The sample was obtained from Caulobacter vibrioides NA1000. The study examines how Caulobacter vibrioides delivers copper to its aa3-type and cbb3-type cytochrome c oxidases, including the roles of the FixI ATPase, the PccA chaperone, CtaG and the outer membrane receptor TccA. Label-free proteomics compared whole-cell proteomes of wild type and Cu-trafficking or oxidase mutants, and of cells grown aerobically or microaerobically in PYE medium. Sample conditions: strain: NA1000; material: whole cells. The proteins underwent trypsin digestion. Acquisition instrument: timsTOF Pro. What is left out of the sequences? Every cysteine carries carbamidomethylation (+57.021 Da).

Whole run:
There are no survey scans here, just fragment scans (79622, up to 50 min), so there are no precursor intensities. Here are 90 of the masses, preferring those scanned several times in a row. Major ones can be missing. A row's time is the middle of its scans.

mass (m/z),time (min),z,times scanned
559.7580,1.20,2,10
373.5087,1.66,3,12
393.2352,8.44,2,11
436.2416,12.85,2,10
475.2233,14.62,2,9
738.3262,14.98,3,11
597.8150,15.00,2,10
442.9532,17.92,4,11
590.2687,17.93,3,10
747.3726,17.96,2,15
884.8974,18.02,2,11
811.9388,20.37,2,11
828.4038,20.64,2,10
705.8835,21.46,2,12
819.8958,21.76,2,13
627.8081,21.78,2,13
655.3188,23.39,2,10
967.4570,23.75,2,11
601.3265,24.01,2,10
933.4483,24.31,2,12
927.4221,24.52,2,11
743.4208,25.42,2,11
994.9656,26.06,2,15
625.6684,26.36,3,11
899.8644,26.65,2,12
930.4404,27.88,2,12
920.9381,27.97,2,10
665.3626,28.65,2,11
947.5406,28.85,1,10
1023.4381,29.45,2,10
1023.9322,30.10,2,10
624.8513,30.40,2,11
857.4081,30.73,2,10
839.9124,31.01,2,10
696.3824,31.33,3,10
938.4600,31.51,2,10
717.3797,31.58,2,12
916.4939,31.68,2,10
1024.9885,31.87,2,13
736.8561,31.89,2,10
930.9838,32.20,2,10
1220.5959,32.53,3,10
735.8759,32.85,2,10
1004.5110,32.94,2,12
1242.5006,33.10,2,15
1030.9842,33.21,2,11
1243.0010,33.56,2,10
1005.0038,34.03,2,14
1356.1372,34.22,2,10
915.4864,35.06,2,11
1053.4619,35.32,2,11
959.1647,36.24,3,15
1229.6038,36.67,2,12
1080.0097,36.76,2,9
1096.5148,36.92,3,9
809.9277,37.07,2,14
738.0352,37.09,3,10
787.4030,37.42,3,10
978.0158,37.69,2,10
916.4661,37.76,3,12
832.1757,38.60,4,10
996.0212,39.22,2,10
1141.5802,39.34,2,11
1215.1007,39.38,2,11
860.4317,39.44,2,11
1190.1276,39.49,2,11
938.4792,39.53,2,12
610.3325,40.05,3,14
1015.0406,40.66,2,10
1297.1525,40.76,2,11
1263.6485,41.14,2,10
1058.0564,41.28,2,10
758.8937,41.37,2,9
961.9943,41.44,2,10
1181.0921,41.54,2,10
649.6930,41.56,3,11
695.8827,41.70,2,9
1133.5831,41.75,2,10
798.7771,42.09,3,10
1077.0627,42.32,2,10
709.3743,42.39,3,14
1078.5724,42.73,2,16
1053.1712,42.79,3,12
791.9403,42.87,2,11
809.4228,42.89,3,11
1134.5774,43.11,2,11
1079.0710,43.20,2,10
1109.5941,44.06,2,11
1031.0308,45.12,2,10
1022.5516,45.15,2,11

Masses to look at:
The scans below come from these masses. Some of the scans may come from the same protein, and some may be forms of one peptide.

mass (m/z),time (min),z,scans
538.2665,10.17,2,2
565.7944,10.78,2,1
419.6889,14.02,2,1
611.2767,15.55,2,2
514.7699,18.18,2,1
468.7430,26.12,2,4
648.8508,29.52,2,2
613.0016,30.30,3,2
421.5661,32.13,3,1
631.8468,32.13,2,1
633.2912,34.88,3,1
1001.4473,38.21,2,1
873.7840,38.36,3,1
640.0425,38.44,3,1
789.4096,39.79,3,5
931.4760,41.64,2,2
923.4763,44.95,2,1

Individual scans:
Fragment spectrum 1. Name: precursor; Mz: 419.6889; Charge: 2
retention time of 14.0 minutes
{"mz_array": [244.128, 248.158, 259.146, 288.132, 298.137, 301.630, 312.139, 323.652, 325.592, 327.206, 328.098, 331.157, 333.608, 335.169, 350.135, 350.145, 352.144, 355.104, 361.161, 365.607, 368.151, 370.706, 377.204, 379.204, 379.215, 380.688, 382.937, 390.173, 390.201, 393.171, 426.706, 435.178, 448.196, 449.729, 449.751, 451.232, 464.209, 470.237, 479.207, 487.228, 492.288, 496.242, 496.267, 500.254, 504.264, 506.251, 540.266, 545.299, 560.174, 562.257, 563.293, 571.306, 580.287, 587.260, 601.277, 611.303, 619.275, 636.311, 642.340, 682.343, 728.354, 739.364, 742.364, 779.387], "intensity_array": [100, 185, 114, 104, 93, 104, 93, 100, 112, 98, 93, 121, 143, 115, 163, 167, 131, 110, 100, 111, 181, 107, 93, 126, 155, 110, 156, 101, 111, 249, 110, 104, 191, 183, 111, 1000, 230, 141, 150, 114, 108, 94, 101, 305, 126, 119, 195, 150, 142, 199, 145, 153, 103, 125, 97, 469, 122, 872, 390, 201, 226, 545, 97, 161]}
Fragment ions:
451.23  y3
562.26  y4-NH3
619.28  y5-NH3
636.31  y5
Top hit: DSGQFER 85%
Probably co-isolated: VGAAYETK (2+, m/z 419.72): y2 248.16, y3 377.20, y4 540.27, y5 611.30, y6 682.34, y7 739.36

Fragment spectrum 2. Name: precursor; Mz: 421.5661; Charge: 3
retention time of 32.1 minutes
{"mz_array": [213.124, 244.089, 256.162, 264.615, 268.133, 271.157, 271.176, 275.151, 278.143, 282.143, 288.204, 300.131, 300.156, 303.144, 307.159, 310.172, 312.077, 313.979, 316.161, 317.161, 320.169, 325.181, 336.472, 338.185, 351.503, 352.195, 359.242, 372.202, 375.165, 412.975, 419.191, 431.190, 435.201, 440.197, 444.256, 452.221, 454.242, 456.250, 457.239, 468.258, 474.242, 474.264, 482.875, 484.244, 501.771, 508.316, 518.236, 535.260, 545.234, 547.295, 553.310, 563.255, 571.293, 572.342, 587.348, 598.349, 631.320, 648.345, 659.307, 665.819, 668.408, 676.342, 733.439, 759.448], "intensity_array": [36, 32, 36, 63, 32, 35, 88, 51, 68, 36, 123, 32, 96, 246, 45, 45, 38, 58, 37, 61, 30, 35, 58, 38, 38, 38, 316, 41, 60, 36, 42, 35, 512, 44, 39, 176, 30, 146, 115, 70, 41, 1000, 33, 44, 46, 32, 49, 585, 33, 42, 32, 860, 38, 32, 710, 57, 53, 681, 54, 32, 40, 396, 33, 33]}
Fragment ions:
271.18  y2-NH3
288.20  y2
300.16  internal-LDA
303.14  b2-NH3
320.17  b2
359.24  y3
435.20  b3
456.25  y4-H2O
457.24  y4-NH3
474.26  y4
535.26  a4
563.26  b4
587.35  y5
648.35  a5
659.31  b5-NH3
676.34  b5
Top hit: YRDQILDAIR 99%

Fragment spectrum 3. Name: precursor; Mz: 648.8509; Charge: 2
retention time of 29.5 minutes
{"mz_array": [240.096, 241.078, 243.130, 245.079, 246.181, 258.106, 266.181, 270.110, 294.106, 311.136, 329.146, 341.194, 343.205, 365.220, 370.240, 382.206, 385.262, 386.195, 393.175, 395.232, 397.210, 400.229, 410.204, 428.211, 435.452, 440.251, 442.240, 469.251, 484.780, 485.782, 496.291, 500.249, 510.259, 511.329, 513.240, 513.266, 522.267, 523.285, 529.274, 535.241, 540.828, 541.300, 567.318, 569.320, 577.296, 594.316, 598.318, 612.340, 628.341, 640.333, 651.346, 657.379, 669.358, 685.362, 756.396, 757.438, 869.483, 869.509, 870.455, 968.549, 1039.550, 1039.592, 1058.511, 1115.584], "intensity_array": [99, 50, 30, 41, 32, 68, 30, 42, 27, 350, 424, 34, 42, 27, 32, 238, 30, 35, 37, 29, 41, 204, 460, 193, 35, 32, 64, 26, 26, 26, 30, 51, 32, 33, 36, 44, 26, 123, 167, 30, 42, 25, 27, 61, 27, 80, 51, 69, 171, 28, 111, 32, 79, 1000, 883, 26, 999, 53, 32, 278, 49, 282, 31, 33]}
Fragment ions:
240.10  b2-H2O
241.08  b2-NH3
258.11  b2
311.14  b3-H2O
329.15  b3
343.21  y3
400.23  y4
410.20  b4-H2O
428.21  b4
484.78  y10 2+
523.29  b5-H2O
529.27  y5
541.30  b5
594.32  b6-H2O
612.34  b6
628.34  y6
640.33  precursor-NH3 2+
651.35  b7-H2O
669.36  b7
685.36  y7
756.40  y8
869.48  y9
968.55  y10
1039.59  y11
Top hit: EQAVLAGVEGAPR 99%

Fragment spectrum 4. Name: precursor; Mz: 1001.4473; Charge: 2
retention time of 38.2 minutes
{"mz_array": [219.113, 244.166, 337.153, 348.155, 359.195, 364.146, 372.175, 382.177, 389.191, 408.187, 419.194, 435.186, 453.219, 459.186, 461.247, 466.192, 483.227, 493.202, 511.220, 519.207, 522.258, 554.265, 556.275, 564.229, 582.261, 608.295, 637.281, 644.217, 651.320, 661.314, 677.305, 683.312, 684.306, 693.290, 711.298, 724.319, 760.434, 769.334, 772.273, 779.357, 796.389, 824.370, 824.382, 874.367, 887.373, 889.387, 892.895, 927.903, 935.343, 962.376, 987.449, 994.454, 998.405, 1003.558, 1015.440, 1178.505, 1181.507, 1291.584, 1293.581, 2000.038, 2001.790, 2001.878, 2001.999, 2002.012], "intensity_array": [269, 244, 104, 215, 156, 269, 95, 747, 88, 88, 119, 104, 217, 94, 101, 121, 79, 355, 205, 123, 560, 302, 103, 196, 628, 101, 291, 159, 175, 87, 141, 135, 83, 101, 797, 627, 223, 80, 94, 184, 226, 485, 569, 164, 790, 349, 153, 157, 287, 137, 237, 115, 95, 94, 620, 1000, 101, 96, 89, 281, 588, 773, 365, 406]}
Fragment ions:
219.11  b2
244.17  y2
359.20  y3
372.18  internal-EEI
382.18  b3
435.19  internal-AYAE
453.22  b4
522.26  y4
554.27  a5
582.26  b5
637.28  y5
693.29  b6-H2O
711.30  b6
724.32  y6
796.39  a7
824.38  b7
887.37  y7
927.90  y15 2+
987.45  b8
998.41  y8-NH3
1015.44  y8
1178.51  y9
1291.58  y10
2001.88  precursor
Top hit: FAYAEEIYQYSDYDPK 99%

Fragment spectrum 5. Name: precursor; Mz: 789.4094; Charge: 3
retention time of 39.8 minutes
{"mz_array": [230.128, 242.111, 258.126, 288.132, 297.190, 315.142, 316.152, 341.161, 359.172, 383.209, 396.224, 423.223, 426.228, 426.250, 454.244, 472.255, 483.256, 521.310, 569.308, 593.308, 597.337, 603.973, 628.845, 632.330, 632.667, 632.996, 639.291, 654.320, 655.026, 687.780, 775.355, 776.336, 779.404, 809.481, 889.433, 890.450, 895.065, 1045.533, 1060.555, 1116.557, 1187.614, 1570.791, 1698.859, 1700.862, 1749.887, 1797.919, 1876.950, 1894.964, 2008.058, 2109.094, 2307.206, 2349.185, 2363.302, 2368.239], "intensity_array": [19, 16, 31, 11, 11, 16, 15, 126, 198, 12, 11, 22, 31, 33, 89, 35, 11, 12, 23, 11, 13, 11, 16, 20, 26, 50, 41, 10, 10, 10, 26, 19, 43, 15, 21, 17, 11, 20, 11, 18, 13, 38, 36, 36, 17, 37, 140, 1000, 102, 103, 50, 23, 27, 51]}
Fragment ions:
230.13  a2
258.13  b2
288.13  internal-WT
341.16  b3-H2O
359.17  b3
423.22  y3
454.24  b4-H2O
472.26  b4
483.26  internal-PVGATG
569.31  b5
639.29  y5
889.43  y7
890.45  y18-H2O 2+
1045.53  y9
1116.56  y10
1187.61  y11
1570.79  y15
1698.86  y17
1797.92  y18
1876.95  y19-H2O
1894.96  y19
2008.06  y20
2109.09  y21
Top hit: AWTIPVGATGPQAAGVIHTDFEK 99%

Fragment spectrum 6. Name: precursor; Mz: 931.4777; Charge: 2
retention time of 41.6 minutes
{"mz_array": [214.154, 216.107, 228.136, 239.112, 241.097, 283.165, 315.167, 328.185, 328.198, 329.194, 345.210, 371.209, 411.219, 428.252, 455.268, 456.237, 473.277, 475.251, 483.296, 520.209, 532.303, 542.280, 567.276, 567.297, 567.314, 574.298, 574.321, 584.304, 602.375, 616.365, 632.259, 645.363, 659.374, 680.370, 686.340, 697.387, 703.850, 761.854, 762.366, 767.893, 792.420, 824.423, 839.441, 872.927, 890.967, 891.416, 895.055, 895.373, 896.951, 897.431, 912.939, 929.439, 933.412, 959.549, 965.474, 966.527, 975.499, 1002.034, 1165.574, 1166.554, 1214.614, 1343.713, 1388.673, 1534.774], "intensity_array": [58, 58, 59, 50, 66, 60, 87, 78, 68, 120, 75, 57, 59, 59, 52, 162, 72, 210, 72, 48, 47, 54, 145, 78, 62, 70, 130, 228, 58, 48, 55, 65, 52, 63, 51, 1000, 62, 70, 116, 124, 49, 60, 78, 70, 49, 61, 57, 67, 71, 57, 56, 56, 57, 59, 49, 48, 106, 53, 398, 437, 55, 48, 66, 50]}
Fragment ions:
328.19  b3
328.20  y3-H2O
428.25  a4
456.24  b4
475.25  y4
567.28  b5-NH3
574.32  y5
584.30  b5
645.36  y6
680.37  b6-NH3
697.39  b6
703.85  y12 2+
767.89  y13 2+
792.42  y7
824.42  y14 2+
1165.57  y10
1388.67  y12-H2O
1534.77  y13
Top hit: DVLQQLPM[Oxidation]EFAVEAQK 99%

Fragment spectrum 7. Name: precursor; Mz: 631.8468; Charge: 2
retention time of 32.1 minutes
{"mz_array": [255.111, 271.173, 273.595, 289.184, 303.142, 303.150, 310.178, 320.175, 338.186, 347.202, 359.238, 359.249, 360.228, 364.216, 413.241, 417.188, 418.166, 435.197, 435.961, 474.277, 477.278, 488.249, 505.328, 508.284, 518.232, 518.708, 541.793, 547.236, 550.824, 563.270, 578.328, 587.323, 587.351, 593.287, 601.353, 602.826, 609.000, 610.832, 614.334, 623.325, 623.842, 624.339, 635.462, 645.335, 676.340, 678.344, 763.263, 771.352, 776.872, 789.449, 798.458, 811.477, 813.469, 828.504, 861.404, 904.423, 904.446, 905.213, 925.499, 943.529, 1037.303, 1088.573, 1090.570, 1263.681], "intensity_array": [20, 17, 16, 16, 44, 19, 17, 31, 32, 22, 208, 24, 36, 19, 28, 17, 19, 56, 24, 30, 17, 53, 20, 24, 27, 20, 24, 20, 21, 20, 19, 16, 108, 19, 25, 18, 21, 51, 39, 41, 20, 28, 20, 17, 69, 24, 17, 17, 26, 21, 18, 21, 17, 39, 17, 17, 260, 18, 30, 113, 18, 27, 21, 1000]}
Same neutral mass as scan 2, in a different charge state and at about the same time. The peaks in common include that scan's b2, b3, b5, y3 and y5.
Fragment ions:
271.17  y2-NH3
303.14  b2-NH3
320.18  b2
359.24  y3
413.24  internal-ILDA
417.19  b3-H2O
418.17  b3-NH3
435.20  b3
488.25  b8 2+
541.79  y9-NH3 2+
587.35  y5
623.33  precursor-NH3 2+
676.34  b5
811.48  y7-NH3
828.50  y7
904.45  b7
925.50  y8-H2O
943.53  y8
1088.57  b9
Top hit: YRDQILDAIR 99%

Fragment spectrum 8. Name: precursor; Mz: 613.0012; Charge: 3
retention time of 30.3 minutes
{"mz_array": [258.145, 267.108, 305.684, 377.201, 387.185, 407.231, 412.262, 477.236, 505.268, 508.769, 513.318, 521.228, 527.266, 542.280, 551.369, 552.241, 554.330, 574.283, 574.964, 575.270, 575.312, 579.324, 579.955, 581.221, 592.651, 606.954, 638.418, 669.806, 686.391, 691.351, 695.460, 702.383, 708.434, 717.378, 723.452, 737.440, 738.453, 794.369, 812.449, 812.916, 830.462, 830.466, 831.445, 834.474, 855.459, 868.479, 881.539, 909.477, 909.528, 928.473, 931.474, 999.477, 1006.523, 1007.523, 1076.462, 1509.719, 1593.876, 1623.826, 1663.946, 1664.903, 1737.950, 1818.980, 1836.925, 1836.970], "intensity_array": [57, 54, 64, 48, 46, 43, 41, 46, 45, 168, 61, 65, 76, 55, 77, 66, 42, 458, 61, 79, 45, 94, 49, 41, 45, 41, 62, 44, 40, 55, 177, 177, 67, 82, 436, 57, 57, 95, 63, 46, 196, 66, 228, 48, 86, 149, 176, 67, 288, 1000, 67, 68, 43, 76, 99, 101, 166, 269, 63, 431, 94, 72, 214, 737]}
Fragment ions:
305.68  b6 2+
477.24  y4
513.32  b5
574.28  y5
579.32  y15 3+
695.46  a7
702.38  y6
723.45  b7
868.48  y15 2+
881.54  a8
909.53  b8
928.47  y8
1593.88  y13
1664.90  y14
Top hit: TAALRPLWPEKPQSDK 99%
Probably co-isolated: IVIEHLDADPEKVTEK (3+, m/z 612.66): y3 377.20, y7 830.46, b9 1006.52, y14 1623.83

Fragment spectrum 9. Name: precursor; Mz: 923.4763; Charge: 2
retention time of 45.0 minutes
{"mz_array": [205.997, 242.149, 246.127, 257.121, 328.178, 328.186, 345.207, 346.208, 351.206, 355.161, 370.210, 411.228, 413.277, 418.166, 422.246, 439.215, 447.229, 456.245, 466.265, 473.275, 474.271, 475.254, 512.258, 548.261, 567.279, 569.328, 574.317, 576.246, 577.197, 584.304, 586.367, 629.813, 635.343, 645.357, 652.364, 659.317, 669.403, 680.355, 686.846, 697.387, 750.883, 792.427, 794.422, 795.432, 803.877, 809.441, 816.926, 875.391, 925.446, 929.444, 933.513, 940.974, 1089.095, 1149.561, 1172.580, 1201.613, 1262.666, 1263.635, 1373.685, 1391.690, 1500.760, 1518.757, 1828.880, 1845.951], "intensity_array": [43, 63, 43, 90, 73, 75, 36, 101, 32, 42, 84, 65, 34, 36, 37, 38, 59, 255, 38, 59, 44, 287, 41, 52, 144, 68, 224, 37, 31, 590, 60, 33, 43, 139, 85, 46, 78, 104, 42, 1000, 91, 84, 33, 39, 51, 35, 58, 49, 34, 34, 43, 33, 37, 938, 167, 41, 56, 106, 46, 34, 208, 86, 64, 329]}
Against scan 6, this peptide measures about 16.00 Da lighter. Shared peaks include scan 6's b3, b4, b5, b6, y4, y5, y6 and y7. Moved by the same mass: scan 6's y10 to 1149.56, y13 to 1518.76.
Fragment ions:
242.15  internal-LQ
328.19  b3
346.21  y3
370.21  internal-LQQ
439.22  b4-NH3
456.25  b4
475.25  y4
567.28  b5-NH3
574.32  y5
576.25  internal-PMEFA
584.30  b5
645.36  y6
680.36  b6-NH3
686.85  y12-H2O 2+
697.39  b6
750.88  y13-H2O 2+
792.43  y7
1149.56  y10
1373.69  y12-NH3
1500.76  b13
1518.76  y13
1845.95  precursor
Top hit: DVLQQLPMEFAVEAQK 99%

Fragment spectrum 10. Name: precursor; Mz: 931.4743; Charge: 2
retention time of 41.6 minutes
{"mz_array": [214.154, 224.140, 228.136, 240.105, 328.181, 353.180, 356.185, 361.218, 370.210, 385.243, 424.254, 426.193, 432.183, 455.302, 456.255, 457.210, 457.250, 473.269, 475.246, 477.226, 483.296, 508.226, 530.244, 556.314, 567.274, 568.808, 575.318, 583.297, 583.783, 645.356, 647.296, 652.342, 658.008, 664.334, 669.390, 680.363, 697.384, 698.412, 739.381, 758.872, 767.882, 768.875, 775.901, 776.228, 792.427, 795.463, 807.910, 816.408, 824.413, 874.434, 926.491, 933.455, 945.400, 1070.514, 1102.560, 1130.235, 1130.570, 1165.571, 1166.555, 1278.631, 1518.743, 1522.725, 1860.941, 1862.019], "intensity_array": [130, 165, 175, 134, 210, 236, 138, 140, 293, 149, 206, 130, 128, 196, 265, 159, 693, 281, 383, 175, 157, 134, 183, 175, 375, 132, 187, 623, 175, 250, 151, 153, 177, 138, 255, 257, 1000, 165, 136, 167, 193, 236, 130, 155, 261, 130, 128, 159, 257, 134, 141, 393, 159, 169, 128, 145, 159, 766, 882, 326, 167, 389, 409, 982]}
The same precursor as scan 6 and at about the same time. The peaks in common include scan 6's b3, b6, y4, y6, y7, y10, y13 2+ and y14 2+.
Fragment ions:
328.18  b3
370.21  internal-LQQ
457.25  y4-H2O
475.25  y4
556.31  y5-H2O
567.27  b5-NH3
645.36  y6
669.39  a6
680.36  b6-NH3
697.38  b6
758.87  y13-H2O 2+
767.88  y13 2+
792.43  y7
824.41  y14 2+
1070.51  b9
1165.57  y10
1278.63  y11
Top hit: DVLQQLPM[Oxidation]EFAVEAQK 90%

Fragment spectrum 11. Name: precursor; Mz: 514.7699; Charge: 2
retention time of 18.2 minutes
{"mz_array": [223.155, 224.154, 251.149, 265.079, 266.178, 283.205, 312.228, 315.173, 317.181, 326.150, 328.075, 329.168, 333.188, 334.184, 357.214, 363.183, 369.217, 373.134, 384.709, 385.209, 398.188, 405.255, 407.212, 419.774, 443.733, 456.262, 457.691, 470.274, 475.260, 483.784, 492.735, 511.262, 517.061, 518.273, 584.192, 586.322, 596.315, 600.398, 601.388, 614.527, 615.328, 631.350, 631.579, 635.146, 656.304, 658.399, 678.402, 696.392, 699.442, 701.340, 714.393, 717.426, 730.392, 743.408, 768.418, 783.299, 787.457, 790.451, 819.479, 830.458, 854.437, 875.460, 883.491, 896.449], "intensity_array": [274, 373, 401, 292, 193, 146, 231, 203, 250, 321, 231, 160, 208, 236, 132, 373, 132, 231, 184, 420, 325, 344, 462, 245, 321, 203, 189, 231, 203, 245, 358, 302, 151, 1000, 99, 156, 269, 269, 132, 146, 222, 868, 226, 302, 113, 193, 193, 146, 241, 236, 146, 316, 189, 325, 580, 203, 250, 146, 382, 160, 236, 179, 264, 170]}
Fragment ions:
384.71  y7 2+
398.19  b3
511.26  b4
518.27  y5
631.35  y6
768.42  y7
Top hit: M[Oxidation]IHLGANTR 90%

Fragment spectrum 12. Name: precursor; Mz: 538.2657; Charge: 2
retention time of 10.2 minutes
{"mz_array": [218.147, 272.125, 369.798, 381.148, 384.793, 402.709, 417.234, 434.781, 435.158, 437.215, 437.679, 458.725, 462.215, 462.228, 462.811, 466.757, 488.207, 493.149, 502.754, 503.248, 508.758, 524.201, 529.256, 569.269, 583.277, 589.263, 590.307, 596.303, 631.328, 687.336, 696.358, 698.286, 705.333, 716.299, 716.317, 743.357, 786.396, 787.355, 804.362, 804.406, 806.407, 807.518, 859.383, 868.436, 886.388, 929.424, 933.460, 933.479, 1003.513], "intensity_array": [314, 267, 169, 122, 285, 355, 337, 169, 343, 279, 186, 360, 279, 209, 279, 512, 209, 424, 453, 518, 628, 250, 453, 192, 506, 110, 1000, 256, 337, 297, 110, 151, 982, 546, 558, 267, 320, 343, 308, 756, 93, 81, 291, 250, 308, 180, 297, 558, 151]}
Fragment ions:
218.15  y2
272.13  b3
402.71  y7 2+
458.73  y8-NH3 2+
462.22  y4
502.75  y9 2+
529.26  precursor-H2O 2+
590.31  y5
596.30  b6-H2O
687.34  y6-H2O
705.33  y6
743.36  b7
786.40  y7-H2O
804.41  y7
929.42  b9
933.46  y8
Top hit: AAQ[Deamidated]VDKEDAK 99%

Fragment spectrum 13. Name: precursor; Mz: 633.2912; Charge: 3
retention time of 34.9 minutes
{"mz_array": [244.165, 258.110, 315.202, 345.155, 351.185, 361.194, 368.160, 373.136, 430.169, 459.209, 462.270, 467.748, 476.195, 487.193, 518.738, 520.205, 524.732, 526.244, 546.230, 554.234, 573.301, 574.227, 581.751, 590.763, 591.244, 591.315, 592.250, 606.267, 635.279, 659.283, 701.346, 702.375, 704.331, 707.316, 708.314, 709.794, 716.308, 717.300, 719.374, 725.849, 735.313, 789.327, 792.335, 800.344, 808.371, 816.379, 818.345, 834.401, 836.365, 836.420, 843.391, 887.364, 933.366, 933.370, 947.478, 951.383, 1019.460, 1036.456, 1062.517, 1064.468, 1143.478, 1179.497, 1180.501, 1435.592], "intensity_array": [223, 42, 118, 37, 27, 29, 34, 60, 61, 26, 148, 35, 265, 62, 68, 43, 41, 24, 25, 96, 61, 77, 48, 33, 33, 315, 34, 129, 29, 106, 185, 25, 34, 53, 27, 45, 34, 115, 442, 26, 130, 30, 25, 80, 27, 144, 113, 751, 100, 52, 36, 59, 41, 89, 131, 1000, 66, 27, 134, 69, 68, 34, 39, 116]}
Fragment ions:
244.17  y2
258.11  internal-QE
315.20  y3
351.19  y6-H2O 2+
368.16  b6 2+
373.14  internal-DQE
430.17  b3
462.27  y4
476.20  b8 2+
487.19  b4
520.21  internal-DQEF
573.30  y5-H2O
591.32  y5
707.32  a6
708.31  a6 M+1
709.79  b12-H2O 2+
717.30  b6-H2O
719.37  y6
725.85  y13-H2O 2+
735.31  b6
792.34  b13 2+
816.38  y7-H2O
818.35  b7-H2O
834.40  y7
836.37  b7
933.37  b8-H2O
947.48  y8
951.38  b8
1062.52  y9
1064.47  b9
1179.50  b10
1180.50  b10 M+1
Top hit: YEHGFTTDIDQEFAPK 99%

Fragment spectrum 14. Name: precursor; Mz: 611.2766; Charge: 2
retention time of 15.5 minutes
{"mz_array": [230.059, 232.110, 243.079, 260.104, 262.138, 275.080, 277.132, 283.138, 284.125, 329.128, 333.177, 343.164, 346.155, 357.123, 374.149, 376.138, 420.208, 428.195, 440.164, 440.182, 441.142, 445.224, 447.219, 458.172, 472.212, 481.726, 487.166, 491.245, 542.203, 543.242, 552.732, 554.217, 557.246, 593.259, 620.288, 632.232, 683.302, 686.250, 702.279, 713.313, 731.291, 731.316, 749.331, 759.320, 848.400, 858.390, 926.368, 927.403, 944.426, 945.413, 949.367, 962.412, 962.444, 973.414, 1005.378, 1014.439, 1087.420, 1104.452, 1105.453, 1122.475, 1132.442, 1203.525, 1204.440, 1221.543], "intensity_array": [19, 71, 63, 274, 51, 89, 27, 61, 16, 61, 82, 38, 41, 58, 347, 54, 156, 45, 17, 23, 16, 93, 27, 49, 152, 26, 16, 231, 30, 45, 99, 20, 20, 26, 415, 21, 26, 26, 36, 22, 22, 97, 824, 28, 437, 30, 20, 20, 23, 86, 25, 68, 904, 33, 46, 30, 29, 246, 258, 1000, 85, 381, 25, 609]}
Fragment ions:
232.11  a2
260.10  b2
262.14  y2
275.08  internal-CN
333.18  y3
346.16  a3
357.12  b3-NH3
374.15  b3
420.21  y4
481.73  y9 2+
491.25  y5
552.73  y10-H2O 2+
620.29  y6
731.32  y7-H2O
749.33  y7
848.40  y8
944.43  y9-H2O
945.41  y9-NH3
962.44  y9
1104.45  y10-H2O
1105.45  y10-NH3
1122.48  y10
1221.54  precursor
Top hit: VCNVEEASADK 99%

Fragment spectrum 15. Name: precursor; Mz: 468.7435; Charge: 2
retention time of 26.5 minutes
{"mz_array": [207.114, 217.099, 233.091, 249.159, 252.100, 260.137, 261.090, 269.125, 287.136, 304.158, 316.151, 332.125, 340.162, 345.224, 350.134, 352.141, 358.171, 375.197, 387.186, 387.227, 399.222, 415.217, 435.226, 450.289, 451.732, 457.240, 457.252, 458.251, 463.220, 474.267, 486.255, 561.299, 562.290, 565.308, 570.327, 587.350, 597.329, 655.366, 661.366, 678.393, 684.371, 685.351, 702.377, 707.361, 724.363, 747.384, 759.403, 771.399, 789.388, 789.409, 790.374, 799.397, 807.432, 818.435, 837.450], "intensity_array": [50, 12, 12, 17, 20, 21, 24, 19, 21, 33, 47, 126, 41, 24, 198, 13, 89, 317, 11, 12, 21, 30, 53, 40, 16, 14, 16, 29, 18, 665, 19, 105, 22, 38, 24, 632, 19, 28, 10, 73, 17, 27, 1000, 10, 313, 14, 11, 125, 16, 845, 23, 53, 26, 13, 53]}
Fragment ions:
207.11  a2
217.10  b2-H2O
287.14  y2-NH3
304.16  y2
316.15  internal-SDL
332.13  b3-H2O
350.13  b3
358.17  y3-NH3
375.20  y3
399.22  internal-DLVA
415.22  internal-SDLV
435.23  a4
457.24  y4-NH3
463.22  b4
474.27  y4
562.29  b5
570.33  y5-NH3
587.35  y5
684.37  y6-H2O
685.35  y6-NH3
702.38  y6
771.40  y7-H2O
789.41  y7
Top hit: FSDLVAER 99%

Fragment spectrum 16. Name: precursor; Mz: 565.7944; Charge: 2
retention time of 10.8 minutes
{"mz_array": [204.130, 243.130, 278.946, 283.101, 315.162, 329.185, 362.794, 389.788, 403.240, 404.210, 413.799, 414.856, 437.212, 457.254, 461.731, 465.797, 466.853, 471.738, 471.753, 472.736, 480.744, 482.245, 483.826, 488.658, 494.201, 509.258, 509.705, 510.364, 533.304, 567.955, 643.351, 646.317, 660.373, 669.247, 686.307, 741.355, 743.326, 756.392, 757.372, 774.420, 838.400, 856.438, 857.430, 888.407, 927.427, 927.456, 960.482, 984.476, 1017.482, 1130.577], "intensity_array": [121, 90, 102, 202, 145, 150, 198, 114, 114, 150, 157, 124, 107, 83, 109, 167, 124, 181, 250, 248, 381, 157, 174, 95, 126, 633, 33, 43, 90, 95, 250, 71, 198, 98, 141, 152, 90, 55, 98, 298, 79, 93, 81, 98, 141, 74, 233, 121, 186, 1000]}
Fragment ions:
204.13  y2
329.19  internal-AKE
404.21  y4
471.74  y10-H2O 2+
480.74  y10 2+
509.26  y11 2+
643.35  y7-NH3
660.37  y7
756.39  y8-H2O
757.37  y8-NH3
774.42  y8
838.40  b9-H2O
927.46  b10
960.48  y10
984.48  b11
1017.48  y11
Top hit: LGGENGAKEAGK 99%

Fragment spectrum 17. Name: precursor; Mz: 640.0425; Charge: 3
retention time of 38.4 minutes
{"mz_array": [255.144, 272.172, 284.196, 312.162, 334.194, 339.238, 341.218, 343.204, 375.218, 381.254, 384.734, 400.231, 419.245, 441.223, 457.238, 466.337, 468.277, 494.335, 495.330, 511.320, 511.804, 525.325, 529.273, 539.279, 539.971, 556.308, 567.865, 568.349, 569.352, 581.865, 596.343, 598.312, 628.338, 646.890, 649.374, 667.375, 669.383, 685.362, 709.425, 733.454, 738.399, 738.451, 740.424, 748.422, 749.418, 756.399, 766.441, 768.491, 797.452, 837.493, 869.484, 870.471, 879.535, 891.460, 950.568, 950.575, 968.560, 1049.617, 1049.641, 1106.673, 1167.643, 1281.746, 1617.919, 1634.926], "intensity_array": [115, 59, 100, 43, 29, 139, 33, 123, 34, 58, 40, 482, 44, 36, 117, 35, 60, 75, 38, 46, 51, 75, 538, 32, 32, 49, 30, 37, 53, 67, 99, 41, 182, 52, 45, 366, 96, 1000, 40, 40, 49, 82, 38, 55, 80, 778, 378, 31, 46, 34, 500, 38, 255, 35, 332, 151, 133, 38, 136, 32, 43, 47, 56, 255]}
Against scan 3, the neutral mass is about 621.42 Da heavier. Recurring here: that scan's y3, y4, y5, y6, y7, y8, y9 and y10. Moved by the same mass: scan 3's b2 to 879.54 (b8 here), b3 to 950.57 (b9 here), b4 to 1049.64 (b10 here).
Fragment ions:
255.14  y2-NH3
272.17  y2
284.20  b3
339.24  internal-PLK
341.22  internal-VLAG
343.20  y3
381.25  b4
400.23  y4
457.24  internal-KEQA
466.34  a5
494.34  b5
525.33  b10 2+
529.27  y5
581.87  b11 2+
596.34  internal-PLKEQ
628.34  y6
667.38  internal-PLKEQA
685.36  y7
733.45  b7-H2O
738.40  y8-H2O
756.40  y8
869.48  y9
879.54  b8
950.57  b9
968.56  y10
1049.64  b10
1167.64  y12
1617.92  y16-NH3
1634.93  y16
Top hit: LGIPLKEQAVLAGVEGAPR 99%

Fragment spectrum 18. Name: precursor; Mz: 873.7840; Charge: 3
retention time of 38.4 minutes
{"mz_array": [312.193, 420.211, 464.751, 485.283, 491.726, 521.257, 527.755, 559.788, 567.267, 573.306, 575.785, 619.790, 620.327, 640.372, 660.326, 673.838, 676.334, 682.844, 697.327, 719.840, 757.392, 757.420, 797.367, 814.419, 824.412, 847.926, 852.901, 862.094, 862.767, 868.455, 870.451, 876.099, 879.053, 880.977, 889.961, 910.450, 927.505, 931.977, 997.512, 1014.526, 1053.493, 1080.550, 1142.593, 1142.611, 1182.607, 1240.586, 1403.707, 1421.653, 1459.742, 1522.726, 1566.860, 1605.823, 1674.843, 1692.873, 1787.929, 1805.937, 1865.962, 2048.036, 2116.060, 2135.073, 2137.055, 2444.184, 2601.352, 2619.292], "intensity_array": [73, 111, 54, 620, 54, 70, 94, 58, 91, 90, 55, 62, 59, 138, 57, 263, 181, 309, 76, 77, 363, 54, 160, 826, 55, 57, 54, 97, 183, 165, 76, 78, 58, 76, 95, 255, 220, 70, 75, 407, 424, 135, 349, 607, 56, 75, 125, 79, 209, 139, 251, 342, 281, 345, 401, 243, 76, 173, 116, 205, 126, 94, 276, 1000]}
Fragment ions:
312.19  internal-PLT
485.28  y4
491.73  b9 2+
567.27  b11-NH3 2+
575.79  b11 2+
640.37  internal-PLTIQS
673.84  b13-H2O 2+
682.84  b13 2+
757.39  y7
797.37  b7
814.42  y8
927.51  y9
931.98  b18 2+
997.51  y10-NH3
1014.53  y10
1053.49  b10
1142.59  y11
1459.74  b14-H2O
1566.86  y15
1605.82  b15
1674.84  b16-H2O
1692.87  b16
1787.93  b17-H2O
1805.94  b17
2048.04  b20
2135.07  b21
Top hit: FAGHPWTQGAPLTIQSLGGQSPVNR 99%

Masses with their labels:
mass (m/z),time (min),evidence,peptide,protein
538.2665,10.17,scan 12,AAQ[Deamidated]VDKEDAK,ychF
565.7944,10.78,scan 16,LGGENGAKEAGK,ychF
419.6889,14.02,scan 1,DSGQFER,sufB
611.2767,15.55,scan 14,VCNVEEASADK,ychF
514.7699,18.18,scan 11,M[Oxidation]IHLGANTR,sufB
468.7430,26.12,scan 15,FSDLVAER,ychF
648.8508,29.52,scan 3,EQAVLAGVEGAPR,sufB
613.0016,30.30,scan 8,TAALRPLWPEKPQSDK,Glycosyl hydrolase (A0A0H3C8Z0)
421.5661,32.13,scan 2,YRDQILDAIR,Glycosyl hydrolase (A0A0H3C8Z0)
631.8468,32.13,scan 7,YRDQILDAIR,Glycosyl hydrolase (A0A0H3C8Z0)
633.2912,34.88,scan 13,YEHGFTTDIDQEFAPK,sufB
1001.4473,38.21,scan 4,FAYAEEIYQYSDYDPK,Glycosyl hydrolase (A0A0H3C8Z0)
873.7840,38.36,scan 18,FAGHPWTQGAPLTIQSLGGQSPVNR,Glycosyl hydrolase (A0A0H3C8Z0)
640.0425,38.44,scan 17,LGIPLKEQAVLAGVEGAPR,sufB
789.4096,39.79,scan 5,AWTIPVGATGPQAAGVIHTDFEK,ychF
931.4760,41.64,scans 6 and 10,DVLQQLPM[Oxidation]EFAVEAQK,sufB
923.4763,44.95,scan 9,DVLQQLPMEFAVEAQK,sufB

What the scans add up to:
- Scans 1, 3, 6, 9, 10, 11, 13 and 17: 6 peptides of ABC transporter-associated protein SufB (sufB, A0A0H3C9H3). These scans cover residues 17-32, 113-131, 223-229, 355-363 and 463-478 of its 489 residues.
- Scans 2, 4, 7, 8 and 18: 4 peptides of Glycosyl hydrolase (CCNA_02102, A0A0H3C8Z0). These scans cover residues 149-173, 179-194, 245-254 and 312-327 of its 347 residues.
- Scans 5, 12, 14, 15 and 16: 5 peptides of Ribosome-binding ATPase YchF (ychF, A0A0H3C709). These scans cover residues 182-191, 207-217, 221-228, 295-317 and 333-344 of its 366 residues.